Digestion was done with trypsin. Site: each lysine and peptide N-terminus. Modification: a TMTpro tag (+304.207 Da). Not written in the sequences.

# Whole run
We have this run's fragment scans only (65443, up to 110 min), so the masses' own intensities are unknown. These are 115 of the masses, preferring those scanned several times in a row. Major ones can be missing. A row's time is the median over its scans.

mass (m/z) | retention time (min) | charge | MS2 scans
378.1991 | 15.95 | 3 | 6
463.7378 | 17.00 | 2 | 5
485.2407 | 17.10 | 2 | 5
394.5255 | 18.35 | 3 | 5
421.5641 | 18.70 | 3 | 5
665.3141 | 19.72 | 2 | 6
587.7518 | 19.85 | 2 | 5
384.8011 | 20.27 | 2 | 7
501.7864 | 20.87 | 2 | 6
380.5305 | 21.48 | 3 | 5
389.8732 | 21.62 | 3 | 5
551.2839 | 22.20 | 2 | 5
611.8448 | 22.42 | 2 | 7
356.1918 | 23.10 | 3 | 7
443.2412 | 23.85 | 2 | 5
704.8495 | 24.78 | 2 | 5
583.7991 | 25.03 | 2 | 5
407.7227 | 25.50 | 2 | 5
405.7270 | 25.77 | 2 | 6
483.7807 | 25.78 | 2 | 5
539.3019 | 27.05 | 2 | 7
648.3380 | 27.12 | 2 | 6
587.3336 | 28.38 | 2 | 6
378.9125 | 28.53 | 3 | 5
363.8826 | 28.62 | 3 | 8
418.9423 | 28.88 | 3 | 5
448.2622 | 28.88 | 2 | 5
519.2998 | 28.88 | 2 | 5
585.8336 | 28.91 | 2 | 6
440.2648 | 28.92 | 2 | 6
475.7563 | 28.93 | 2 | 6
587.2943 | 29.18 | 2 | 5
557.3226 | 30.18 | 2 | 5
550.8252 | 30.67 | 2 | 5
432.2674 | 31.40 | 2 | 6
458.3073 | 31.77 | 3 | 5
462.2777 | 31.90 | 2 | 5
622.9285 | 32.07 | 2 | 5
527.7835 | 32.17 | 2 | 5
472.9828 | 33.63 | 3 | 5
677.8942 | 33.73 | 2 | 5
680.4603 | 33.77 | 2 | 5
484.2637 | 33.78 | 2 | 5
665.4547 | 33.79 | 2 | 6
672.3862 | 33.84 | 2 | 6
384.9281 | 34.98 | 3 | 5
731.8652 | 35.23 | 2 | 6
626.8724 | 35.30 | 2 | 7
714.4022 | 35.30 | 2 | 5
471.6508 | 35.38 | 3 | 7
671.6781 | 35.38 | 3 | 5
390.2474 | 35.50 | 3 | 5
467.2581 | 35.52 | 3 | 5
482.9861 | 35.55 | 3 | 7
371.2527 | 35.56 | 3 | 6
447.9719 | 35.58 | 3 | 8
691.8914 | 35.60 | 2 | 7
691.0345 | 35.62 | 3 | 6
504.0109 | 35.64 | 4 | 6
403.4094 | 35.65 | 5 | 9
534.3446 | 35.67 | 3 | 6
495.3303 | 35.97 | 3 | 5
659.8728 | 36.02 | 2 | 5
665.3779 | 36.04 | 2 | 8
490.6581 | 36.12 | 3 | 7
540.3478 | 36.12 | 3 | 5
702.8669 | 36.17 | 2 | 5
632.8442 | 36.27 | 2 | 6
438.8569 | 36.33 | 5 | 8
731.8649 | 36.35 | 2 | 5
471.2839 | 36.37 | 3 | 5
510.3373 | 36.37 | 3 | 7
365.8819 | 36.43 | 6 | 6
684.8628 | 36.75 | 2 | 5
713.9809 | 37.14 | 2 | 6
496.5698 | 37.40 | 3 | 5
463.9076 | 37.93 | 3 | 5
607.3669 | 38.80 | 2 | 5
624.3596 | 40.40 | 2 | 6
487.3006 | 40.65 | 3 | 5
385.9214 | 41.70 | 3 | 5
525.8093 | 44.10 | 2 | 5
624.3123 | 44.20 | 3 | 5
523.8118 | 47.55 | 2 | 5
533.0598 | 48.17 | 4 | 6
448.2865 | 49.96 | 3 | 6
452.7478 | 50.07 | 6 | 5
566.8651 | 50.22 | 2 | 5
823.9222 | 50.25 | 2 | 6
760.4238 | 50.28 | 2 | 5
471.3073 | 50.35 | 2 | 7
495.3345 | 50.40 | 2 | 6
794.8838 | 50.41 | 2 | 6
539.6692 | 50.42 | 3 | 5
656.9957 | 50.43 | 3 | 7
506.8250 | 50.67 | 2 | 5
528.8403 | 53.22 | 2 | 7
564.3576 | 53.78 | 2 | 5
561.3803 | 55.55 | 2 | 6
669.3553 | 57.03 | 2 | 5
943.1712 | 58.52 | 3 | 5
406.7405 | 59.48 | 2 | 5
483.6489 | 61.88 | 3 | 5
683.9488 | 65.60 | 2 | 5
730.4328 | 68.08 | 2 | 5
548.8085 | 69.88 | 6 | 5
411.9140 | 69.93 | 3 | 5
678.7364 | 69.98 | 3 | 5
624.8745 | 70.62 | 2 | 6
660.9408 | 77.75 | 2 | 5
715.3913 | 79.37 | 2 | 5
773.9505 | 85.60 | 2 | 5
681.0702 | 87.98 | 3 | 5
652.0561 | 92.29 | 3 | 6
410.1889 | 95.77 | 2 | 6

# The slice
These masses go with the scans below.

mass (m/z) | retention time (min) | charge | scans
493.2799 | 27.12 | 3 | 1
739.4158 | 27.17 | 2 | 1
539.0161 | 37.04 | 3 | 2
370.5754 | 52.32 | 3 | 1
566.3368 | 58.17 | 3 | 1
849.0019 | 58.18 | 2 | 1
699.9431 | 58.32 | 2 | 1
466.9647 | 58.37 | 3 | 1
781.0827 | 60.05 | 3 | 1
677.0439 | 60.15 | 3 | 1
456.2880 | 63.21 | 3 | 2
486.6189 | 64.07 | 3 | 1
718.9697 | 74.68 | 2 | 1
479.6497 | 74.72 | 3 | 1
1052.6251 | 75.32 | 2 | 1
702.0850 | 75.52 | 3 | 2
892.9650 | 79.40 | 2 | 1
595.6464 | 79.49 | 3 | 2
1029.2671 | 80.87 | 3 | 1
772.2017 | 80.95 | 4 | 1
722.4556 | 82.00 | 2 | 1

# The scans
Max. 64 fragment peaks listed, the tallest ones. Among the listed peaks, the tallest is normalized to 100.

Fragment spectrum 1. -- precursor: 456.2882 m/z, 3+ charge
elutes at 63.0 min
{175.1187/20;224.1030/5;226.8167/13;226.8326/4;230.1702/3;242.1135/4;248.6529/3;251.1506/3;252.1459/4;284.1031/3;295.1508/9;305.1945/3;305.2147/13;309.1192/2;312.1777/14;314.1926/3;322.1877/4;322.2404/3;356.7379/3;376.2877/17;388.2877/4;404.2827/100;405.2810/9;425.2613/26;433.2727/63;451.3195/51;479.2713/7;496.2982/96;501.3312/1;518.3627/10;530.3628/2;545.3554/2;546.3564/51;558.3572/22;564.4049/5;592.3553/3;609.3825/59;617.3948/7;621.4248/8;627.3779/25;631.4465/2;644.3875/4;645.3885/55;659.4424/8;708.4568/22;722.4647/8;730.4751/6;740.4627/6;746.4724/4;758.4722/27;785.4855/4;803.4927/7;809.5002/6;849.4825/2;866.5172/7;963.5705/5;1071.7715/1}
Sequences that fit:
1) VPGSLIALHR - 99%
Assigned peaks: y1 = 175.12, y2 = 312.18, y3 = 425.26, y4 = 496.30, y4++ = 248.65, y5 = 609.38, y5++ = 305.19, y6 = 722.46, y7 = 809.50, y8 = 866.52, y9 = 963.57, b1 = 404.28, b2 = 501.33, b3 = 558.36, b4 = 645.39, b5 = 758.47, y2-NH3 = 295.15, y4-NH3 = 479.27, y5-NH3 = 592.36, b4-H2O = 627.38, b5-H2O = 740.46, a1 = 376.29, a3 = 530.36, a4 = 617.39, a5 = 730.48, internal-PGS-H2O = 224.10, internal-PGS = 242.11, internal-LH = 251.15, internal-ALH = 322.19, intact tag = 305.21

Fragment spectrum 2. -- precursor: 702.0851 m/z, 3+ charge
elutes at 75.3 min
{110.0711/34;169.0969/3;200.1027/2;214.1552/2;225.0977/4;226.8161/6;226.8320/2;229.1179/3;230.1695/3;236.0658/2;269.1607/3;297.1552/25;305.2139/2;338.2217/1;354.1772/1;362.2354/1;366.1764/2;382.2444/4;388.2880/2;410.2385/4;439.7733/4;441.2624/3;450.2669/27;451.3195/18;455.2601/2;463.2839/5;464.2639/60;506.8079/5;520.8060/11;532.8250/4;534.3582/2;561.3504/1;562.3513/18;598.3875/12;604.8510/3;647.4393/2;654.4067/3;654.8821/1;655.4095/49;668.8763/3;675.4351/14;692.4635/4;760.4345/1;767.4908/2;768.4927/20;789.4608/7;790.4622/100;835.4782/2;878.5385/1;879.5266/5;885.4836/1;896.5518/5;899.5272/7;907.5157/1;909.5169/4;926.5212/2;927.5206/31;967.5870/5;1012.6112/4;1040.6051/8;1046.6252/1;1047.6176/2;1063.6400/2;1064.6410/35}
Sequences that fit:
1) GTVIDHIPAQIGFK - 99%
Assigned peaks: y1 = 451.32, y2 = 598.39, y3 = 655.41, y4 = 768.49, y5 = 896.55, y6 = 967.59, y7 = 1064.64, y7++ = 532.83, b1 = 362.24, b2 = 463.28, b3 = 562.35, b4 = 675.44, b5 = 790.46, b6 = 927.52, b6++ = 464.26, b7 = 1040.61, b7++ = 520.81, b9++ = 604.85, b10++ = 668.88, y5-NH3 = 879.53, y7-NH3 = 1047.62, b6-H2O = 909.52, b6-H2O++ = 455.26, a3 = 534.36, a4 = 647.44, a6 = 899.53, a7 = 1012.61, internal-PA = 169.10, internal-AQ = 200.10, internal-ID = 229.12, internal-PAQ = 297.16, internal-IDH = 366.18, internal-IPAQ = 410.24, immonium H = 110.07, intact tag = 305.21

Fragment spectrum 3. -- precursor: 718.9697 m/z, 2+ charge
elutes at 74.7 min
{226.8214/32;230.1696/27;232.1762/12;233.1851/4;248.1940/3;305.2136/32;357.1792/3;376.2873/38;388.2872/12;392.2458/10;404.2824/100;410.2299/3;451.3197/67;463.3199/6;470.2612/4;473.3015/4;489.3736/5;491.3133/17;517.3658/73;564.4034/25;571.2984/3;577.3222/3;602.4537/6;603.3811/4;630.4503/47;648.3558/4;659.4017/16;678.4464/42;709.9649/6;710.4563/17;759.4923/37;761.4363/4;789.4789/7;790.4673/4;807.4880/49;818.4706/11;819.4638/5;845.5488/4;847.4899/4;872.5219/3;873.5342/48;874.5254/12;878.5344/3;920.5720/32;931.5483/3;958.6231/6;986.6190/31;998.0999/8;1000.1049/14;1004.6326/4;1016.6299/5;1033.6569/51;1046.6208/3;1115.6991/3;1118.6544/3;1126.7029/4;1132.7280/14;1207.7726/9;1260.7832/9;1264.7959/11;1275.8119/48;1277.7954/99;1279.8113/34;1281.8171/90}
Sequences that fit:
1) VLIENLK - 95%
Assigned peaks: y1 = 451.32, y2 = 564.40, y3 = 678.45, y4 = 807.49, y5 = 920.57, y6 = 1033.66, b1 = 404.28, b2 = 517.37, b3 = 630.45, b4 = 759.49, b5 = 873.53, b6 = 986.62, y4-H2O = 789.48, y4-NH3 = 790.47, y6-NH3 = 1016.63, a1 = 376.29, a2 = 489.37, a3 = 602.45, a6 = 958.62, precursor-H2O++ = 709.96, precursor-NH3++ = 710.46, internal-IEN = 357.18, internal-LIEN = 470.26, intact tag = 305.21

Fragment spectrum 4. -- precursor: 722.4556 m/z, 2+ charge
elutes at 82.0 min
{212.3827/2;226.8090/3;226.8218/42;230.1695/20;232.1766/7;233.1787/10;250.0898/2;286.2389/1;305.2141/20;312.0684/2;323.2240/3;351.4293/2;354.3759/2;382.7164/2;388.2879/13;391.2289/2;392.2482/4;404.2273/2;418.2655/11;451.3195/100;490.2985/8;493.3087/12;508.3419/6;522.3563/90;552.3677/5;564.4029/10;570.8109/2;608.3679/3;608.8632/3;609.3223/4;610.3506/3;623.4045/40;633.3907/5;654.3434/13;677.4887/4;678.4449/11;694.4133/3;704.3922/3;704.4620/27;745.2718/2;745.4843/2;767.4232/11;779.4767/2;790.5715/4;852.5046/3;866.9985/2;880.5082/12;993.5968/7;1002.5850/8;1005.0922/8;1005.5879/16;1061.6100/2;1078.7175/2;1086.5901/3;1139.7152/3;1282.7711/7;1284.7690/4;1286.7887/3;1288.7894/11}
Sequences that fit:
1) SFDLIIK - 65%
2) another sequence or form - 35%
Assigned peaks: y1 = 451.32, y2 = 564.40, y3 = 677.49, y4 = 790.57, b1 = 392.25, b3 = 654.34, b4 = 767.42, b5 = 880.51, b6 = 993.60, intact tag = 305.21

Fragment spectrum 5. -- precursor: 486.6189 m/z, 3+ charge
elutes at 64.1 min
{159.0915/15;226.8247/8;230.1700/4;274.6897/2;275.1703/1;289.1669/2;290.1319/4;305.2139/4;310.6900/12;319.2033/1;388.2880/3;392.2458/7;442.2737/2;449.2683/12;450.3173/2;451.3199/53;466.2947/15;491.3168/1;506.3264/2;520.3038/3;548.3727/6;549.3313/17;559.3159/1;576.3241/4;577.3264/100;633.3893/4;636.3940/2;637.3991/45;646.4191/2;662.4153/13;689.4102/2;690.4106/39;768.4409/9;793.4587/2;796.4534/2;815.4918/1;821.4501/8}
Sequences that fit:
1) SGQIMWK - 99%
Assigned peaks: y1 = 451.32, y2 = 637.40, y2++ = 319.20, y3 = 768.44, b1 = 392.25, b2 = 449.27, b3 = 577.33, b4 = 690.41, b5 = 821.45, y2-NH3++ = 310.69, b3-H2O = 559.32, a3 = 549.33, a4 = 662.42, a5 = 793.46, immonium W = 159.09, intact tag = 305.21

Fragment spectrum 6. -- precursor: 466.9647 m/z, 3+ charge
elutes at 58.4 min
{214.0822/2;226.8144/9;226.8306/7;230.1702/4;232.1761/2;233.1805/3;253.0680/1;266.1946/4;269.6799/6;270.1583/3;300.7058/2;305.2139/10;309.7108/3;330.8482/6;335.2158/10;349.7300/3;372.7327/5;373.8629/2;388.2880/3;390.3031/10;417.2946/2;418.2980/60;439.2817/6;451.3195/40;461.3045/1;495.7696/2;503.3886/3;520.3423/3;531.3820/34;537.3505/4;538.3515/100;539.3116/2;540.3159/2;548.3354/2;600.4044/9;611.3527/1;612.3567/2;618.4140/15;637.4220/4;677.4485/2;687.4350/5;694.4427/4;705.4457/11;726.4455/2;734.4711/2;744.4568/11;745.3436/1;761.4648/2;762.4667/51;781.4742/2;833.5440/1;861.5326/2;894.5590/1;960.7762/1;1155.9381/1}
Sequences that fit:
1) LISSGVSK - 99%
Assigned peaks: y1 = 451.32, y2 = 538.35, y2++ = 269.68, y3 = 637.42, y4 = 694.44, y5 = 781.47, b1 = 418.30, b2 = 531.38, b3 = 618.41, b4 = 705.45, b5 = 762.47, b6 = 861.53, y2-H2O = 520.34, b3-H2O = 600.40, b4-H2O = 687.44, b5-H2O = 744.46, a1 = 390.30, a2 = 503.39, a4 = 677.45, a5 = 734.47, a6 = 833.54, intact tag = 305.21

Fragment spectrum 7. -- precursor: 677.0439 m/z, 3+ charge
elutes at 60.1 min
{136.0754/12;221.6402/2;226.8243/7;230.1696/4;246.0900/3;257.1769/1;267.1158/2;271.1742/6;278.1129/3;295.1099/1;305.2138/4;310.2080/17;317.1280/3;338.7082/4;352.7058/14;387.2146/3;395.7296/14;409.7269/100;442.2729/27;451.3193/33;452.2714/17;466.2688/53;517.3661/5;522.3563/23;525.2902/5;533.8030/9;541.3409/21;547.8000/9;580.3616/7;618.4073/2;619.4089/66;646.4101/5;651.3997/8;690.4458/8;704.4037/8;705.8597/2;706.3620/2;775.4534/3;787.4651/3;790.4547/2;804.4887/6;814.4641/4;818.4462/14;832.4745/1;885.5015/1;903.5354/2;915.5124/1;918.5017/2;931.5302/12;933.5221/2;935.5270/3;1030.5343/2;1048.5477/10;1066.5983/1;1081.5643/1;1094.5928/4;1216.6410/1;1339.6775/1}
Sequences that fit:
1) HVYNLYMNAPAK - 99%
Assigned peaks: y1 = 451.32, y2 = 522.36, y3 = 619.41, y3++ = 310.21, y4 = 690.45, y5 = 804.49, y6 = 935.53, b1 = 442.27, b1++ = 221.64, b2 = 541.34, b2++ = 271.17, b3 = 704.40, b3++ = 352.71, b4 = 818.45, b4++ = 409.73, b5 = 931.53, b5++ = 466.27, b6 = 1094.59, b6++ = 547.80, b8 = 1339.68, b9++ = 705.86, y5-NH3 = 787.47, y6-NH3 = 918.50, y7-NH3 = 1081.56, a4 = 790.45, a5 = 903.54, a6 = 1066.60, internal-MN = 246.09, internal-YM-CO = 267.12, internal-YN = 278.11, internal-YM = 295.11, internal-MNA = 317.13, immonium Y = 136.08, intact tag = 305.21, b9++ 13C = 706.36

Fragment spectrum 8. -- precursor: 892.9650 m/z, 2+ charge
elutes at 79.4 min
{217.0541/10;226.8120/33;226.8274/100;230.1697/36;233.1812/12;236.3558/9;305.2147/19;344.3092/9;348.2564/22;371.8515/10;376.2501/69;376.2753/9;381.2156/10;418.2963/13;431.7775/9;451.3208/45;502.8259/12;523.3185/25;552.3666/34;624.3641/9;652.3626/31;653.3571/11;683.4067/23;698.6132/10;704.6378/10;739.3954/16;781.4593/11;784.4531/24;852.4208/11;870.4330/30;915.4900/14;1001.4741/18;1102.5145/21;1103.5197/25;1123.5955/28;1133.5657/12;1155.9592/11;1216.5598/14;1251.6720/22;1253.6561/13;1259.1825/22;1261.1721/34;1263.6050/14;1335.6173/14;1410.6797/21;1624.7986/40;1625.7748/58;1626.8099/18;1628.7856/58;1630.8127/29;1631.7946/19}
Sequences that fit:
1) AFESMMTMTK - 99%
Assigned peaks: y1 = 451.32, y2 = 552.37, y3 = 683.41, y4 = 784.45, y5 = 915.49, y7 = 1133.57, b1 = 376.25, b2 = 523.32, b3 = 652.36, b4 = 739.40, b5 = 870.43, b6 = 1001.47, b7 = 1102.51, b5-H2O = 852.42, a1 = 348.26, a3 = 624.36, intact tag = 305.21, b7 13C = 1103.52

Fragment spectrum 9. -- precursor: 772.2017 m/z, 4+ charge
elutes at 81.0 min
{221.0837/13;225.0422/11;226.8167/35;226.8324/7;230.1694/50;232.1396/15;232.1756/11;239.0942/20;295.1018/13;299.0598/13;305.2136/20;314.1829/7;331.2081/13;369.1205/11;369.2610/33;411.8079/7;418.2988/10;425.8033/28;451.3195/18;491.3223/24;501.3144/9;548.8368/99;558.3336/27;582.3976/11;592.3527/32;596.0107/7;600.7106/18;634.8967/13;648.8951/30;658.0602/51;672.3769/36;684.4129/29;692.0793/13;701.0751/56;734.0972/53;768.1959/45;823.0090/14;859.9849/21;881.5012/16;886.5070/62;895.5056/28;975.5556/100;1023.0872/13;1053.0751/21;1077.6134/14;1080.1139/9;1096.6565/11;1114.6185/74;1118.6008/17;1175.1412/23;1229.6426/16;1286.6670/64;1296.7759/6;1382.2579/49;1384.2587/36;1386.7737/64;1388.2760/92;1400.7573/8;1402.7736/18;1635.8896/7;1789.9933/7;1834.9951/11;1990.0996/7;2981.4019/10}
Sequences that fit:
1) KLMDSIAKGDEVLTNGGLVGR - 99%
Assigned peaks: y2 = 232.14, y3 = 331.21, y5 = 501.31, y6 = 558.33, y7 = 672.38, y9 = 886.51, y11 = 1114.62, y12 = 1229.64, y13 = 1286.67, y14++ = 859.98, y15 = 1789.99, y15++ = 895.51, y18++ = 1053.08, y19++ = 1118.60, y20++ = 1175.14, b1++ = 369.26, b2++ = 425.80, b3++ = 491.32, b4 = 1096.66, b4++ = 548.84, b5++ = 592.35, b6 = 1296.78, b6++ = 648.90, b7++ = 684.41, b8+++ = 600.71, b10+++ = 658.06, b11+++ = 701.08, b12+++ = 734.10, b17+++ = 881.50, y3-NH3 = 314.18, intact tag = 305.21

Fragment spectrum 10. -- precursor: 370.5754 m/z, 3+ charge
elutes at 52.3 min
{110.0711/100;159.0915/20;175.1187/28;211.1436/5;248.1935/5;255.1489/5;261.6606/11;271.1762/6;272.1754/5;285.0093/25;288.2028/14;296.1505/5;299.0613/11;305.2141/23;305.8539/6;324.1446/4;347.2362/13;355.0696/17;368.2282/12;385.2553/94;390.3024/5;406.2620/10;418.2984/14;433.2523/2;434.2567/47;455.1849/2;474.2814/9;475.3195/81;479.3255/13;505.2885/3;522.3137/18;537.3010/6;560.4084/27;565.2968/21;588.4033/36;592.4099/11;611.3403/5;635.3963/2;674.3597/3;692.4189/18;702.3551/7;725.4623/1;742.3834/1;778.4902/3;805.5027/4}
Sequences that fit:
1) LGIHPLR - 99%
Assigned peaks: y1 = 175.12, y2 = 288.20, y3 = 385.26, y4 = 522.31, y4++ = 261.66, y5 = 635.40, y6 = 692.42, b1 = 418.30, b2 = 475.32, b3 = 588.40, b4 = 725.46, y2-NH3 = 271.18, y3-NH3 = 368.23, y4-NH3 = 505.29, a1 = 390.30, a3 = 560.41, internal-PL = 211.14, immonium H = 110.07, intact tag = 305.21

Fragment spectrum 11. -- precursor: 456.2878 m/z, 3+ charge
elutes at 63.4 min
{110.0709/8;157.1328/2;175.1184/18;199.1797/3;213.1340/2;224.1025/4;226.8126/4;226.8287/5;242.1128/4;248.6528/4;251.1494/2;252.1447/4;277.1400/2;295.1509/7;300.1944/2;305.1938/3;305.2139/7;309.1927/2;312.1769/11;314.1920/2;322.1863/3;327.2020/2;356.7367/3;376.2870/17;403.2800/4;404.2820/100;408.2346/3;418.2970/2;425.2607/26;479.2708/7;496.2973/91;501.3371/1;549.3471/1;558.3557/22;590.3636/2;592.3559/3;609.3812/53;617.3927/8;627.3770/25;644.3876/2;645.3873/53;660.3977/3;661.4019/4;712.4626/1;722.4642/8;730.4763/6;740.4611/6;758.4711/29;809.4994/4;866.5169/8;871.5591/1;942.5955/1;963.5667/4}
Same precursor as scan 1 and at about the same time. Shared peaks include that scan's y4, y4++, y5, y5++, y6, y7, y8 and y9.
Sequences that fit:
1) VPGSLIALHR - 99%
Assigned peaks: y1 = 175.12, y2 = 312.18, y3 = 425.26, y3++ = 213.13, y4 = 496.30, y4++ = 248.65, y5 = 609.38, y5++ = 305.19, y6 = 722.46, y7 = 809.50, y8 = 866.52, y9 = 963.57, b1 = 404.28, b2 = 501.34, b3 = 558.36, b4 = 645.39, b5 = 758.47, b6 = 871.56, b7 = 942.60, y2-NH3 = 295.15, y3-NH3 = 408.23, y4-NH3 = 479.27, y5-NH3 = 592.36, b4-H2O = 627.38, b5-H2O = 740.46, a1 = 376.29, a4 = 617.39, a5 = 730.48, internal-PGS-H2O = 224.10, internal-PGS = 242.11, internal-LH = 251.15, internal-ALH = 322.19, immonium H = 110.07, intact tag = 305.21

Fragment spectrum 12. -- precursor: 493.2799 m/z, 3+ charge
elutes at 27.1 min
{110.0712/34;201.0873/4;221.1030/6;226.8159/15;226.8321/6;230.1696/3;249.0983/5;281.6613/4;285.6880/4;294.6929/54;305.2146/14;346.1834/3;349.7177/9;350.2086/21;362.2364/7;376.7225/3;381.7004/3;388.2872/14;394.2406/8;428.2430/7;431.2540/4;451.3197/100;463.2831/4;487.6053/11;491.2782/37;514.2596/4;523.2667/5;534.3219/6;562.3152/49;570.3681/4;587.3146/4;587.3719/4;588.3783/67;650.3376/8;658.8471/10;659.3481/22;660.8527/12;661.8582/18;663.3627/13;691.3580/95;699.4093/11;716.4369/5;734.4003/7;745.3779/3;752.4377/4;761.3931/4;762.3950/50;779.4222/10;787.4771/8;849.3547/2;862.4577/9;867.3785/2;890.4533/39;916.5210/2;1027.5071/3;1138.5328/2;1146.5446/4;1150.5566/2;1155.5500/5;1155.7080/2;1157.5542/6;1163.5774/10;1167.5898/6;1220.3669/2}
Sequences that fit:
1) GEAEAQHK - 99%
Assigned peaks: y1 = 451.32, y2 = 588.38, y2++ = 294.69, y3 = 716.44, y4 = 787.48, y4++ = 394.24, y5 = 916.52, b1 = 362.24, b2 = 491.28, b3 = 562.32, b4 = 691.36, b5 = 762.40, b6 = 890.45, b7 = 1027.51, b7++ = 514.26, y2-H2O = 570.37, y3-NH3 = 699.41, y3-NH3++ = 350.21, a2 = 463.28, a3 = 534.32, a4 = 663.36, a5 = 734.40, a6 = 862.46, precursor-NH3+++ = 487.61, internal-EA = 201.09, immonium H = 110.07, intact tag = 305.21

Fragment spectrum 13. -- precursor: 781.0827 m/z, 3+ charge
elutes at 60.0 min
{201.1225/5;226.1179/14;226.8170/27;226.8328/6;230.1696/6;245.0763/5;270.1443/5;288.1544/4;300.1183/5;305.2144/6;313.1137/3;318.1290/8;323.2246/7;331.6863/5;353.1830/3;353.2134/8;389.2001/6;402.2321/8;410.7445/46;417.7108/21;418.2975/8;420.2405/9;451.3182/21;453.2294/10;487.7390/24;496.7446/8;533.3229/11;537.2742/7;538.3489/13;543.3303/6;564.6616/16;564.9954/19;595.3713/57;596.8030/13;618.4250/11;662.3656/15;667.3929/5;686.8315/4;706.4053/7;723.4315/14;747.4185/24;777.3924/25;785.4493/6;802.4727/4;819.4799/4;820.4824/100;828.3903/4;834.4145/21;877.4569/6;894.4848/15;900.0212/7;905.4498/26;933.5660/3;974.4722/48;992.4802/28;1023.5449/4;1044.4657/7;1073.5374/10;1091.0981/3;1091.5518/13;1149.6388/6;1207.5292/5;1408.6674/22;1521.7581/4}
Sequences that fit:
1) DIEDGASVTTDLPQGSK - 99%
Assigned peaks: y1 = 451.32, y2 = 538.35, y3 = 595.37, y4 = 723.43, y5 = 820.48, y5++ = 410.74, y6 = 933.57, y8 = 1149.64, b1 = 420.24, b2 = 533.32, b3 = 662.37, b4 = 777.39, b5 = 834.41, b6 = 905.45, b7 = 992.48, b8 = 1091.55, b11 = 1408.67, b12 = 1521.76, y4-NH3 = 706.41, y4-H2O++ = 353.21, y5-H2O = 802.47, y5-NH3++ = 402.23, b7-H2O = 974.47, b8-H2O = 1073.54, a6 = 877.46, internal-VT = 201.12, internal-PQ = 226.12, internal-ED = 245.08, internal-SVT-H2O = 270.14, internal-SVT = 288.15, internal-TTD-H2O = 300.12, internal-TTD = 318.13, internal-SVTT = 389.20, intact tag = 305.21

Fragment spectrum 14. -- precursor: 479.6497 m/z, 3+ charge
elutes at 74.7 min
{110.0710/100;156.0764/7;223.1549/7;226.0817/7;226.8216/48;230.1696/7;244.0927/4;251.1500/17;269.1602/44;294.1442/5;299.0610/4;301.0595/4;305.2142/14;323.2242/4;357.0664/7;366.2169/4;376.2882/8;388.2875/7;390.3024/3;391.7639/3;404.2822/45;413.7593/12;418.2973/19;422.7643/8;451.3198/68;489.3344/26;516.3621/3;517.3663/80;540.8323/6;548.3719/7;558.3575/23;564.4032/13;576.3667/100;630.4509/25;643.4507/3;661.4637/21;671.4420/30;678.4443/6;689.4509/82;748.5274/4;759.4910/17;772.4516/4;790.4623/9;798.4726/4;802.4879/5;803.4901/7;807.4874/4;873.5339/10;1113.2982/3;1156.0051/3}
Same neutral mass as scan 3, at another charge and at about the same time. The peaks in common include scan 3's b2, b3, b4, b5, y1, y2, y3 and y4.
Sequences that fit:
1) VLIENLK - 95%
Assigned peaks: y1 = 451.32, y2 = 564.40, y3 = 678.44, y4 = 807.49, b1 = 404.28, b2 = 517.37, b3 = 630.45, b4 = 759.49, b5 = 873.53, y4-NH3 = 790.46, a1 = 376.29, intact tag = 305.21

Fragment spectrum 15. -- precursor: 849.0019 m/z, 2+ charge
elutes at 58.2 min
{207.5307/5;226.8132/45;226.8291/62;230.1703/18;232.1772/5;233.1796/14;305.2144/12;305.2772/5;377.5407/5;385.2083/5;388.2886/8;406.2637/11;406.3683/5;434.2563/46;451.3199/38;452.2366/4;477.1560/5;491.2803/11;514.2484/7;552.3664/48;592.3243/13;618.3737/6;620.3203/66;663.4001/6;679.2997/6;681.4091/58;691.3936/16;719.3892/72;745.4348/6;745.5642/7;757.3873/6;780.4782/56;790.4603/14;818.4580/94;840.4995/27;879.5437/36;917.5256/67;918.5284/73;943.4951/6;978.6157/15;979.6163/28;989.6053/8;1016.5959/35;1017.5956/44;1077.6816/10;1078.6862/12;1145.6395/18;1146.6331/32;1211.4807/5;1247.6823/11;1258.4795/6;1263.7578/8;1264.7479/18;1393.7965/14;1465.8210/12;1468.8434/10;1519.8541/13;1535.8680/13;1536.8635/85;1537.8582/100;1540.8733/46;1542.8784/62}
Sequences that fit:
1) EGEVVVVETK - 99%
Assigned peaks: y1 = 451.32, y2 = 552.37, y3 = 681.41, y4 = 780.48, y5 = 879.54, y6 = 978.62, y7 = 1077.68, y9 = 1263.76, b1 = 434.26, b2 = 491.28, b3 = 620.32, b4 = 719.39, b5 = 818.46, b6 = 917.53, b7 = 1016.60, b8 = 1145.64, y3-H2O = 663.40, a1 = 406.26, a3 = 592.32, a4 = 691.39, a5 = 790.46, internal-GEVV = 385.21, intact tag = 305.21, b6 13C = 918.53, b7 13C = 1017.60, y7 13C = 1078.69

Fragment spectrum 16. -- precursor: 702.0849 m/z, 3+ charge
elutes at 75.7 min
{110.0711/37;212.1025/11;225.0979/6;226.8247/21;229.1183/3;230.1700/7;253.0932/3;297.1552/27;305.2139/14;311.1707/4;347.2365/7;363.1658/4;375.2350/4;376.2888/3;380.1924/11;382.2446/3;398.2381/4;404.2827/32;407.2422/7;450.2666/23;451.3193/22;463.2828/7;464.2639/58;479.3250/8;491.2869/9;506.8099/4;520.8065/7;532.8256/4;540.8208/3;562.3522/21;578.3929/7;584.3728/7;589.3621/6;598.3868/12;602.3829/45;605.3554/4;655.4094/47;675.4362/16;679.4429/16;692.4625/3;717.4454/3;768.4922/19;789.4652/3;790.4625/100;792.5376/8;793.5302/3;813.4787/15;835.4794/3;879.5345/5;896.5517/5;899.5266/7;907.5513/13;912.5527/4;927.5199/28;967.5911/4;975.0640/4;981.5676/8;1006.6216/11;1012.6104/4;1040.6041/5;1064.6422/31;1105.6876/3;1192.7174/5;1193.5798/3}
Same precursor as scan 2 and at about the same time. The peaks in common include that scan's y1, y2, y3, y4, y5, y6, y7 and y7++.
Sequences that fit:
1) GTVIDHIPAQIGFK - 99%
Assigned peaks: y1 = 451.32, y2 = 598.39, y3 = 655.41, y4 = 768.49, y5 = 896.55, y6 = 967.59, y7 = 1064.64, y7++ = 532.83, y8++ = 589.36, b2 = 463.28, b3 = 562.35, b4 = 675.44, b5 = 790.46, b6 = 927.52, b6++ = 464.26, b7 = 1040.60, b7++ = 520.81, a6 = 899.53, a7 = 1012.61, internal-DH-CO = 225.10, internal-ID = 229.12, internal-DH = 253.09, internal-PAQ = 297.16, immonium H = 110.07, intact tag = 305.21

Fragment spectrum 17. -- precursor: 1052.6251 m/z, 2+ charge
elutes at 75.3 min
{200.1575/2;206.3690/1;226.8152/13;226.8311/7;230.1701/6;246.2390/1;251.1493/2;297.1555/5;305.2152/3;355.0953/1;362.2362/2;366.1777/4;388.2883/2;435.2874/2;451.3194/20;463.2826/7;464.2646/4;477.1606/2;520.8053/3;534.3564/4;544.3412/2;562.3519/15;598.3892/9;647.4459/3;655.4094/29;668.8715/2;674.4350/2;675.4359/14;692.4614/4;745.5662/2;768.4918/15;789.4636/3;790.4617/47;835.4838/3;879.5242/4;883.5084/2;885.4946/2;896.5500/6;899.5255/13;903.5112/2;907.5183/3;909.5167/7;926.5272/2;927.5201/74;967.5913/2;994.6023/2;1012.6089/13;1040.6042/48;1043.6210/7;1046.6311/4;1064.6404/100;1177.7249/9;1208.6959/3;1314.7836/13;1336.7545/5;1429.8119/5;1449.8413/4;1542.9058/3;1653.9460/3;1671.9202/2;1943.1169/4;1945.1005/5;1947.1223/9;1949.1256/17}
The same neutral mass as scan 2, in a different charge state and at about the same time. Recurring here: that scan's b7++, y1, y2, y3, y4, y5, y6 and y7.
Sequences that fit:
1) GTVIDHIPAQIGFK - 99%
Assigned peaks: y1 = 451.32, y2 = 598.39, y3 = 655.41, y4 = 768.49, y5 = 896.55, y6 = 967.59, y7 = 1064.64, y8 = 1177.72, y9 = 1314.78, y10 = 1429.81, y11 = 1542.91, b1 = 362.24, b2 = 463.28, b3 = 562.35, b4 = 675.44, b5 = 790.46, b6 = 927.52, b7 = 1040.60, b7++ = 520.81, b9 = 1208.70, b10 = 1336.75, b11 = 1449.84, y5-NH3 = 879.52, b3-H2O = 544.34, b6-H2O = 909.52, a2 = 435.29, a3 = 534.36, a6 = 899.53, a7 = 1012.61, precursor-H2O++ = 1043.62, internal-HI = 251.15, internal-PAQ = 297.16, internal-IDH = 366.18, intact tag = 305.22

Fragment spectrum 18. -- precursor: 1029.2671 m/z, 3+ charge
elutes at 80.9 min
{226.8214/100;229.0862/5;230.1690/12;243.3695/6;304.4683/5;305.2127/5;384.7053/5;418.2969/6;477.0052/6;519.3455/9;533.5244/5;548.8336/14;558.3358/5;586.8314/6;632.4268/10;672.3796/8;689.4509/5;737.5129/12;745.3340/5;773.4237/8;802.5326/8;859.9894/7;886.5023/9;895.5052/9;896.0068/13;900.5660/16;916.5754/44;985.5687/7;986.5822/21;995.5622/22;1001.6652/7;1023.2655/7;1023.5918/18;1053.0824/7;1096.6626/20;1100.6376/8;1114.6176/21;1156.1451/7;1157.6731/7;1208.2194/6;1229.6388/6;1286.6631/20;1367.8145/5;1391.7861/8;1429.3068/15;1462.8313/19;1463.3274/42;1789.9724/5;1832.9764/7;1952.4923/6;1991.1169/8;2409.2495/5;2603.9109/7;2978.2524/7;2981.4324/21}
Same neutral mass as scan 9, in a different charge state and at about the same time. The peaks in common include scan 9's y7, y9, y11, y12, y13, y14++, y15++ and y18++.
Sequences that fit:
1) KLMDSIAKGDEVLTNGGLVGR - 99%
Assigned peaks: y6 = 558.34, y7 = 672.38, y8 = 773.42, y9 = 886.50, y10 = 985.57, y11 = 1114.62, y12 = 1229.64, y13 = 1286.66, y14++ = 859.99, y15++ = 895.51, y17++ = 995.56, y18++ = 1053.08, b1 = 737.51, b4 = 1096.66, b4++ = 548.83, b7 = 1367.81, b8++ = 900.57, b10++ = 986.58, b12++ = 1100.64, precursor-H2O+++ = 1023.27, precursor-NH3+++ = 1023.59, intact tag = 305.21, y15++ 13C = 896.01

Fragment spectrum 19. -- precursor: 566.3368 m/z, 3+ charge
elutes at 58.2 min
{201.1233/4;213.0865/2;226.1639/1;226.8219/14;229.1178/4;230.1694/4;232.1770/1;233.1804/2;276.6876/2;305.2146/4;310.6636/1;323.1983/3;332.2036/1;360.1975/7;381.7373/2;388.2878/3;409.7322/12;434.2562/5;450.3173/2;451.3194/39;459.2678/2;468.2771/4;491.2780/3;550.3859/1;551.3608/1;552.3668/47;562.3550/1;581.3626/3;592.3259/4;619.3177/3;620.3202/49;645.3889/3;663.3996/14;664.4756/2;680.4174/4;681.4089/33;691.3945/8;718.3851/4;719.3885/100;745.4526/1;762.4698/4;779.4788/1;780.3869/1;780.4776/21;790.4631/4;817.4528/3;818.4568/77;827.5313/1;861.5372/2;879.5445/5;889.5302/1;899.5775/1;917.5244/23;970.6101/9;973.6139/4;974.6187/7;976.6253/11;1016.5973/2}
Same neutral mass as scan 15, in a different charge state and at about the same time. Shared peaks include scan 15's b5, b6, b7, y1, y2, y3, y4 and y5.
Sequences that fit:
1) EGEVVVVETK - 99%
Assigned peaks: y1 = 451.32, y1++ = 226.16, y2 = 552.37, y2++ = 276.69, y3 = 681.41, y4 = 780.48, y5 = 879.54, b1 = 434.26, b2 = 491.28, b3 = 620.32, b4 = 719.39, b5 = 818.46, b6 = 917.52, b7 = 1016.60, y3-H2O = 663.40, y3-H2O++ = 332.20, y4-H2O = 762.47, y4-H2O++ = 381.74, y5-H2O = 861.54, a3 = 592.33, a4 = 691.39, a5 = 790.46, a6 = 889.53, internal-EV-CO = 201.12, internal-EV = 229.12, intact tag = 305.21

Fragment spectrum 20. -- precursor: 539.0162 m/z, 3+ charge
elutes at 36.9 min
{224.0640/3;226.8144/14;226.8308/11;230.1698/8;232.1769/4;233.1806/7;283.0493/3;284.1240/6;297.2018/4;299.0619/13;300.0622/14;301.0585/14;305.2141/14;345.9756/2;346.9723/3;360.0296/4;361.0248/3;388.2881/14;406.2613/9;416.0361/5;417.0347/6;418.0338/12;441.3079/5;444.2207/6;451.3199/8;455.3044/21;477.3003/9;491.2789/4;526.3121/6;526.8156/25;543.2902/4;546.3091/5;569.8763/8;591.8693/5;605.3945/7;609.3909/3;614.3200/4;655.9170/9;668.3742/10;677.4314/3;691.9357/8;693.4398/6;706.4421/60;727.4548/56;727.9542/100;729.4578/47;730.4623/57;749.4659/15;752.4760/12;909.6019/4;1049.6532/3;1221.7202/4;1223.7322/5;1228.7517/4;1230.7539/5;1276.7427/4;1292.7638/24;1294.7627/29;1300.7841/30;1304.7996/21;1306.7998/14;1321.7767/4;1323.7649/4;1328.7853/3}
Sequences that fit:
1) TAKPASK - 99%
Assigned peaks: y1 = 451.32, y3 = 609.39, y4 = 706.44, y5++ = 569.88, y6++ = 605.39, b1 = 406.26, b2 = 477.30, b3 = 909.60, b3++ = 455.30, intact tag = 305.21

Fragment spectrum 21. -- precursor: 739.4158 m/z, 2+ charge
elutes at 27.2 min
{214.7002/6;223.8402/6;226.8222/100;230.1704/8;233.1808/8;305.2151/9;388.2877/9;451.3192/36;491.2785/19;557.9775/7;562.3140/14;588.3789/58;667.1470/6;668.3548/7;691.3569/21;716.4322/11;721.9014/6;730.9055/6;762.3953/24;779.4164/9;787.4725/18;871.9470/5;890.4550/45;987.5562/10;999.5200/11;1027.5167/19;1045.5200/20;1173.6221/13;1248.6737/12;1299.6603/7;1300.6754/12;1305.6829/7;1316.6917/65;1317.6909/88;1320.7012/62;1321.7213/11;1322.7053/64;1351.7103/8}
Same neutral mass as scan 12, in a different charge state and at about the same time. The peaks in common include scan 12's b4, b5, b6, b7, y1, y2, y3 and y4.
Sequences that fit:
1) GEAEAQHK - 99%
Assigned peaks: y1 = 451.32, y2 = 588.38, y3 = 716.43, y4 = 787.47, y6 = 987.56, b2 = 491.28, b3 = 562.31, b4 = 691.36, b5 = 762.40, b6 = 890.46, b7 = 1027.52, a7 = 999.52, precursor-NH3++ = 730.91, intact tag = 305.22

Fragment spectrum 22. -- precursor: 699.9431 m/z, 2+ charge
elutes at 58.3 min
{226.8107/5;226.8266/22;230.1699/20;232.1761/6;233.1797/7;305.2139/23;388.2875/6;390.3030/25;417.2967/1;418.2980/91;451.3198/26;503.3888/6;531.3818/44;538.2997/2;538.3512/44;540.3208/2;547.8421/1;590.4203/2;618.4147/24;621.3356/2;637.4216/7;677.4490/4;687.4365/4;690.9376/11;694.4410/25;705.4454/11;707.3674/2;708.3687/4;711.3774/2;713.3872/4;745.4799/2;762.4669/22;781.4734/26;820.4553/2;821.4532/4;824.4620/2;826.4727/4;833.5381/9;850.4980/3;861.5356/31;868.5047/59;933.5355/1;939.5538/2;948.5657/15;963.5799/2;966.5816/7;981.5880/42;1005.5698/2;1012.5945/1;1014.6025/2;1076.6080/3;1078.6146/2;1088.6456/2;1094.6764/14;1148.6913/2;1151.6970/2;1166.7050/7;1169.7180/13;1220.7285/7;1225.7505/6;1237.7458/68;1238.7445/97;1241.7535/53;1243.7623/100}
The same neutral mass as scan 6, at another charge and at about the same time. Shared peaks include that scan's b4, b5, b6, y1, y2, y3, y4 and y5.
Sequences that fit:
1) LISSGVSK - 99%
Assigned peaks: y1 = 451.32, y2 = 538.35, y3 = 637.42, y4 = 694.44, y5 = 781.47, y6 = 868.50, y7 = 981.59, b1 = 418.30, b2 = 531.38, b3 = 618.41, b4 = 705.45, b5 = 762.47, b6 = 861.54, b7 = 948.57, y6-H2O = 850.50, y7-H2O = 963.58, b4-H2O = 687.44, a1 = 390.30, a2 = 503.39, a3 = 590.42, a4 = 677.45, a6 = 833.54, precursor-H2O++ = 690.94, intact tag = 305.21

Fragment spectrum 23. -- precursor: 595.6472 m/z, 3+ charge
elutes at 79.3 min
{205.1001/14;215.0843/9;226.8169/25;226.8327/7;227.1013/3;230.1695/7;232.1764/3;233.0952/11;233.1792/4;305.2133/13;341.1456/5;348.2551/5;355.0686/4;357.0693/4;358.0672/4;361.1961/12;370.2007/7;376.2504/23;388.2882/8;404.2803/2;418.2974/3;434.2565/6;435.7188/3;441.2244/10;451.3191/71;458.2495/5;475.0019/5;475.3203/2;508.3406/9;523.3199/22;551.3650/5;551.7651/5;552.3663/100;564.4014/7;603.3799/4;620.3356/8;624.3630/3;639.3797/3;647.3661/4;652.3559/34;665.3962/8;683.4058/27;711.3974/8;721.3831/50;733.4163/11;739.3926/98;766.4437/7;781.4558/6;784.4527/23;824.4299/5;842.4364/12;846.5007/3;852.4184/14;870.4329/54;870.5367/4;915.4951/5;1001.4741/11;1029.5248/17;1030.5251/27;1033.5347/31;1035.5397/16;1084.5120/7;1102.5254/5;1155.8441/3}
The same neutral mass as scan 8, at another charge and at about the same time. Recurring here: scan 8's b5, b6, b7, y1, y2, y3, y4 and y5.
Sequences that fit:
1) AFESMMTMTK - 99%
Assigned peaks: y1 = 451.32, y2 = 552.37, y3 = 683.41, y4 = 784.45, y5 = 915.50, y5++ = 458.25, b1 = 376.25, b2 = 523.32, b3 = 652.36, b4 = 739.39, b5 = 870.43, b6 = 1001.47, b7 = 1102.53, y3-H2O = 665.40, y4-H2O = 766.44, b4-H2O = 721.38, b5-H2O = 852.42, b7-H2O = 1084.51, a1 = 348.26, a3 = 624.36, a4 = 711.40, a5 = 842.44, internal-MT-CO = 205.10, internal-MT-H2O = 215.08, internal-MT = 233.10, intact tag = 305.21

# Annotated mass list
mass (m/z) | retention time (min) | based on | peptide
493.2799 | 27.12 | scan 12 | GEAEAQHK
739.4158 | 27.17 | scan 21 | GEAEAQHK
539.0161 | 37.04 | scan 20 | TAKPASK
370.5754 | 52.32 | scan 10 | LGIHPLR
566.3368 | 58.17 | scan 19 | EGEVVVVETK
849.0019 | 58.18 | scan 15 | EGEVVVVETK
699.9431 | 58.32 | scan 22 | LISSGVSK
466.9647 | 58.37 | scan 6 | LISSGVSK
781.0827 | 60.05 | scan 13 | DIEDGASVTTDLPQGSK
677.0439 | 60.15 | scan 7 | HVYNLYMNAPAK
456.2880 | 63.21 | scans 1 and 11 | VPGSLIALHR
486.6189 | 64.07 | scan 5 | SGQIMWK
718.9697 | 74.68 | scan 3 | VLIENLK
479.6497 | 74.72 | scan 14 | VLIENLK
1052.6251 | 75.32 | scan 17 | GTVIDHIPAQIGFK
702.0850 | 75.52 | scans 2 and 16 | GTVIDHIPAQIGFK
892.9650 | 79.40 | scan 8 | AFESMMTMTK
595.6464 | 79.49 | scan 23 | AFESMMTMTK
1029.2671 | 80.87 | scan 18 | KLMDSIAKGDEVLTNGGLVGR
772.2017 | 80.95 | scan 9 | KLMDSIAKGDEVLTNGGLVGR
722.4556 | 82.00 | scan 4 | SFDLIIK (uncertain)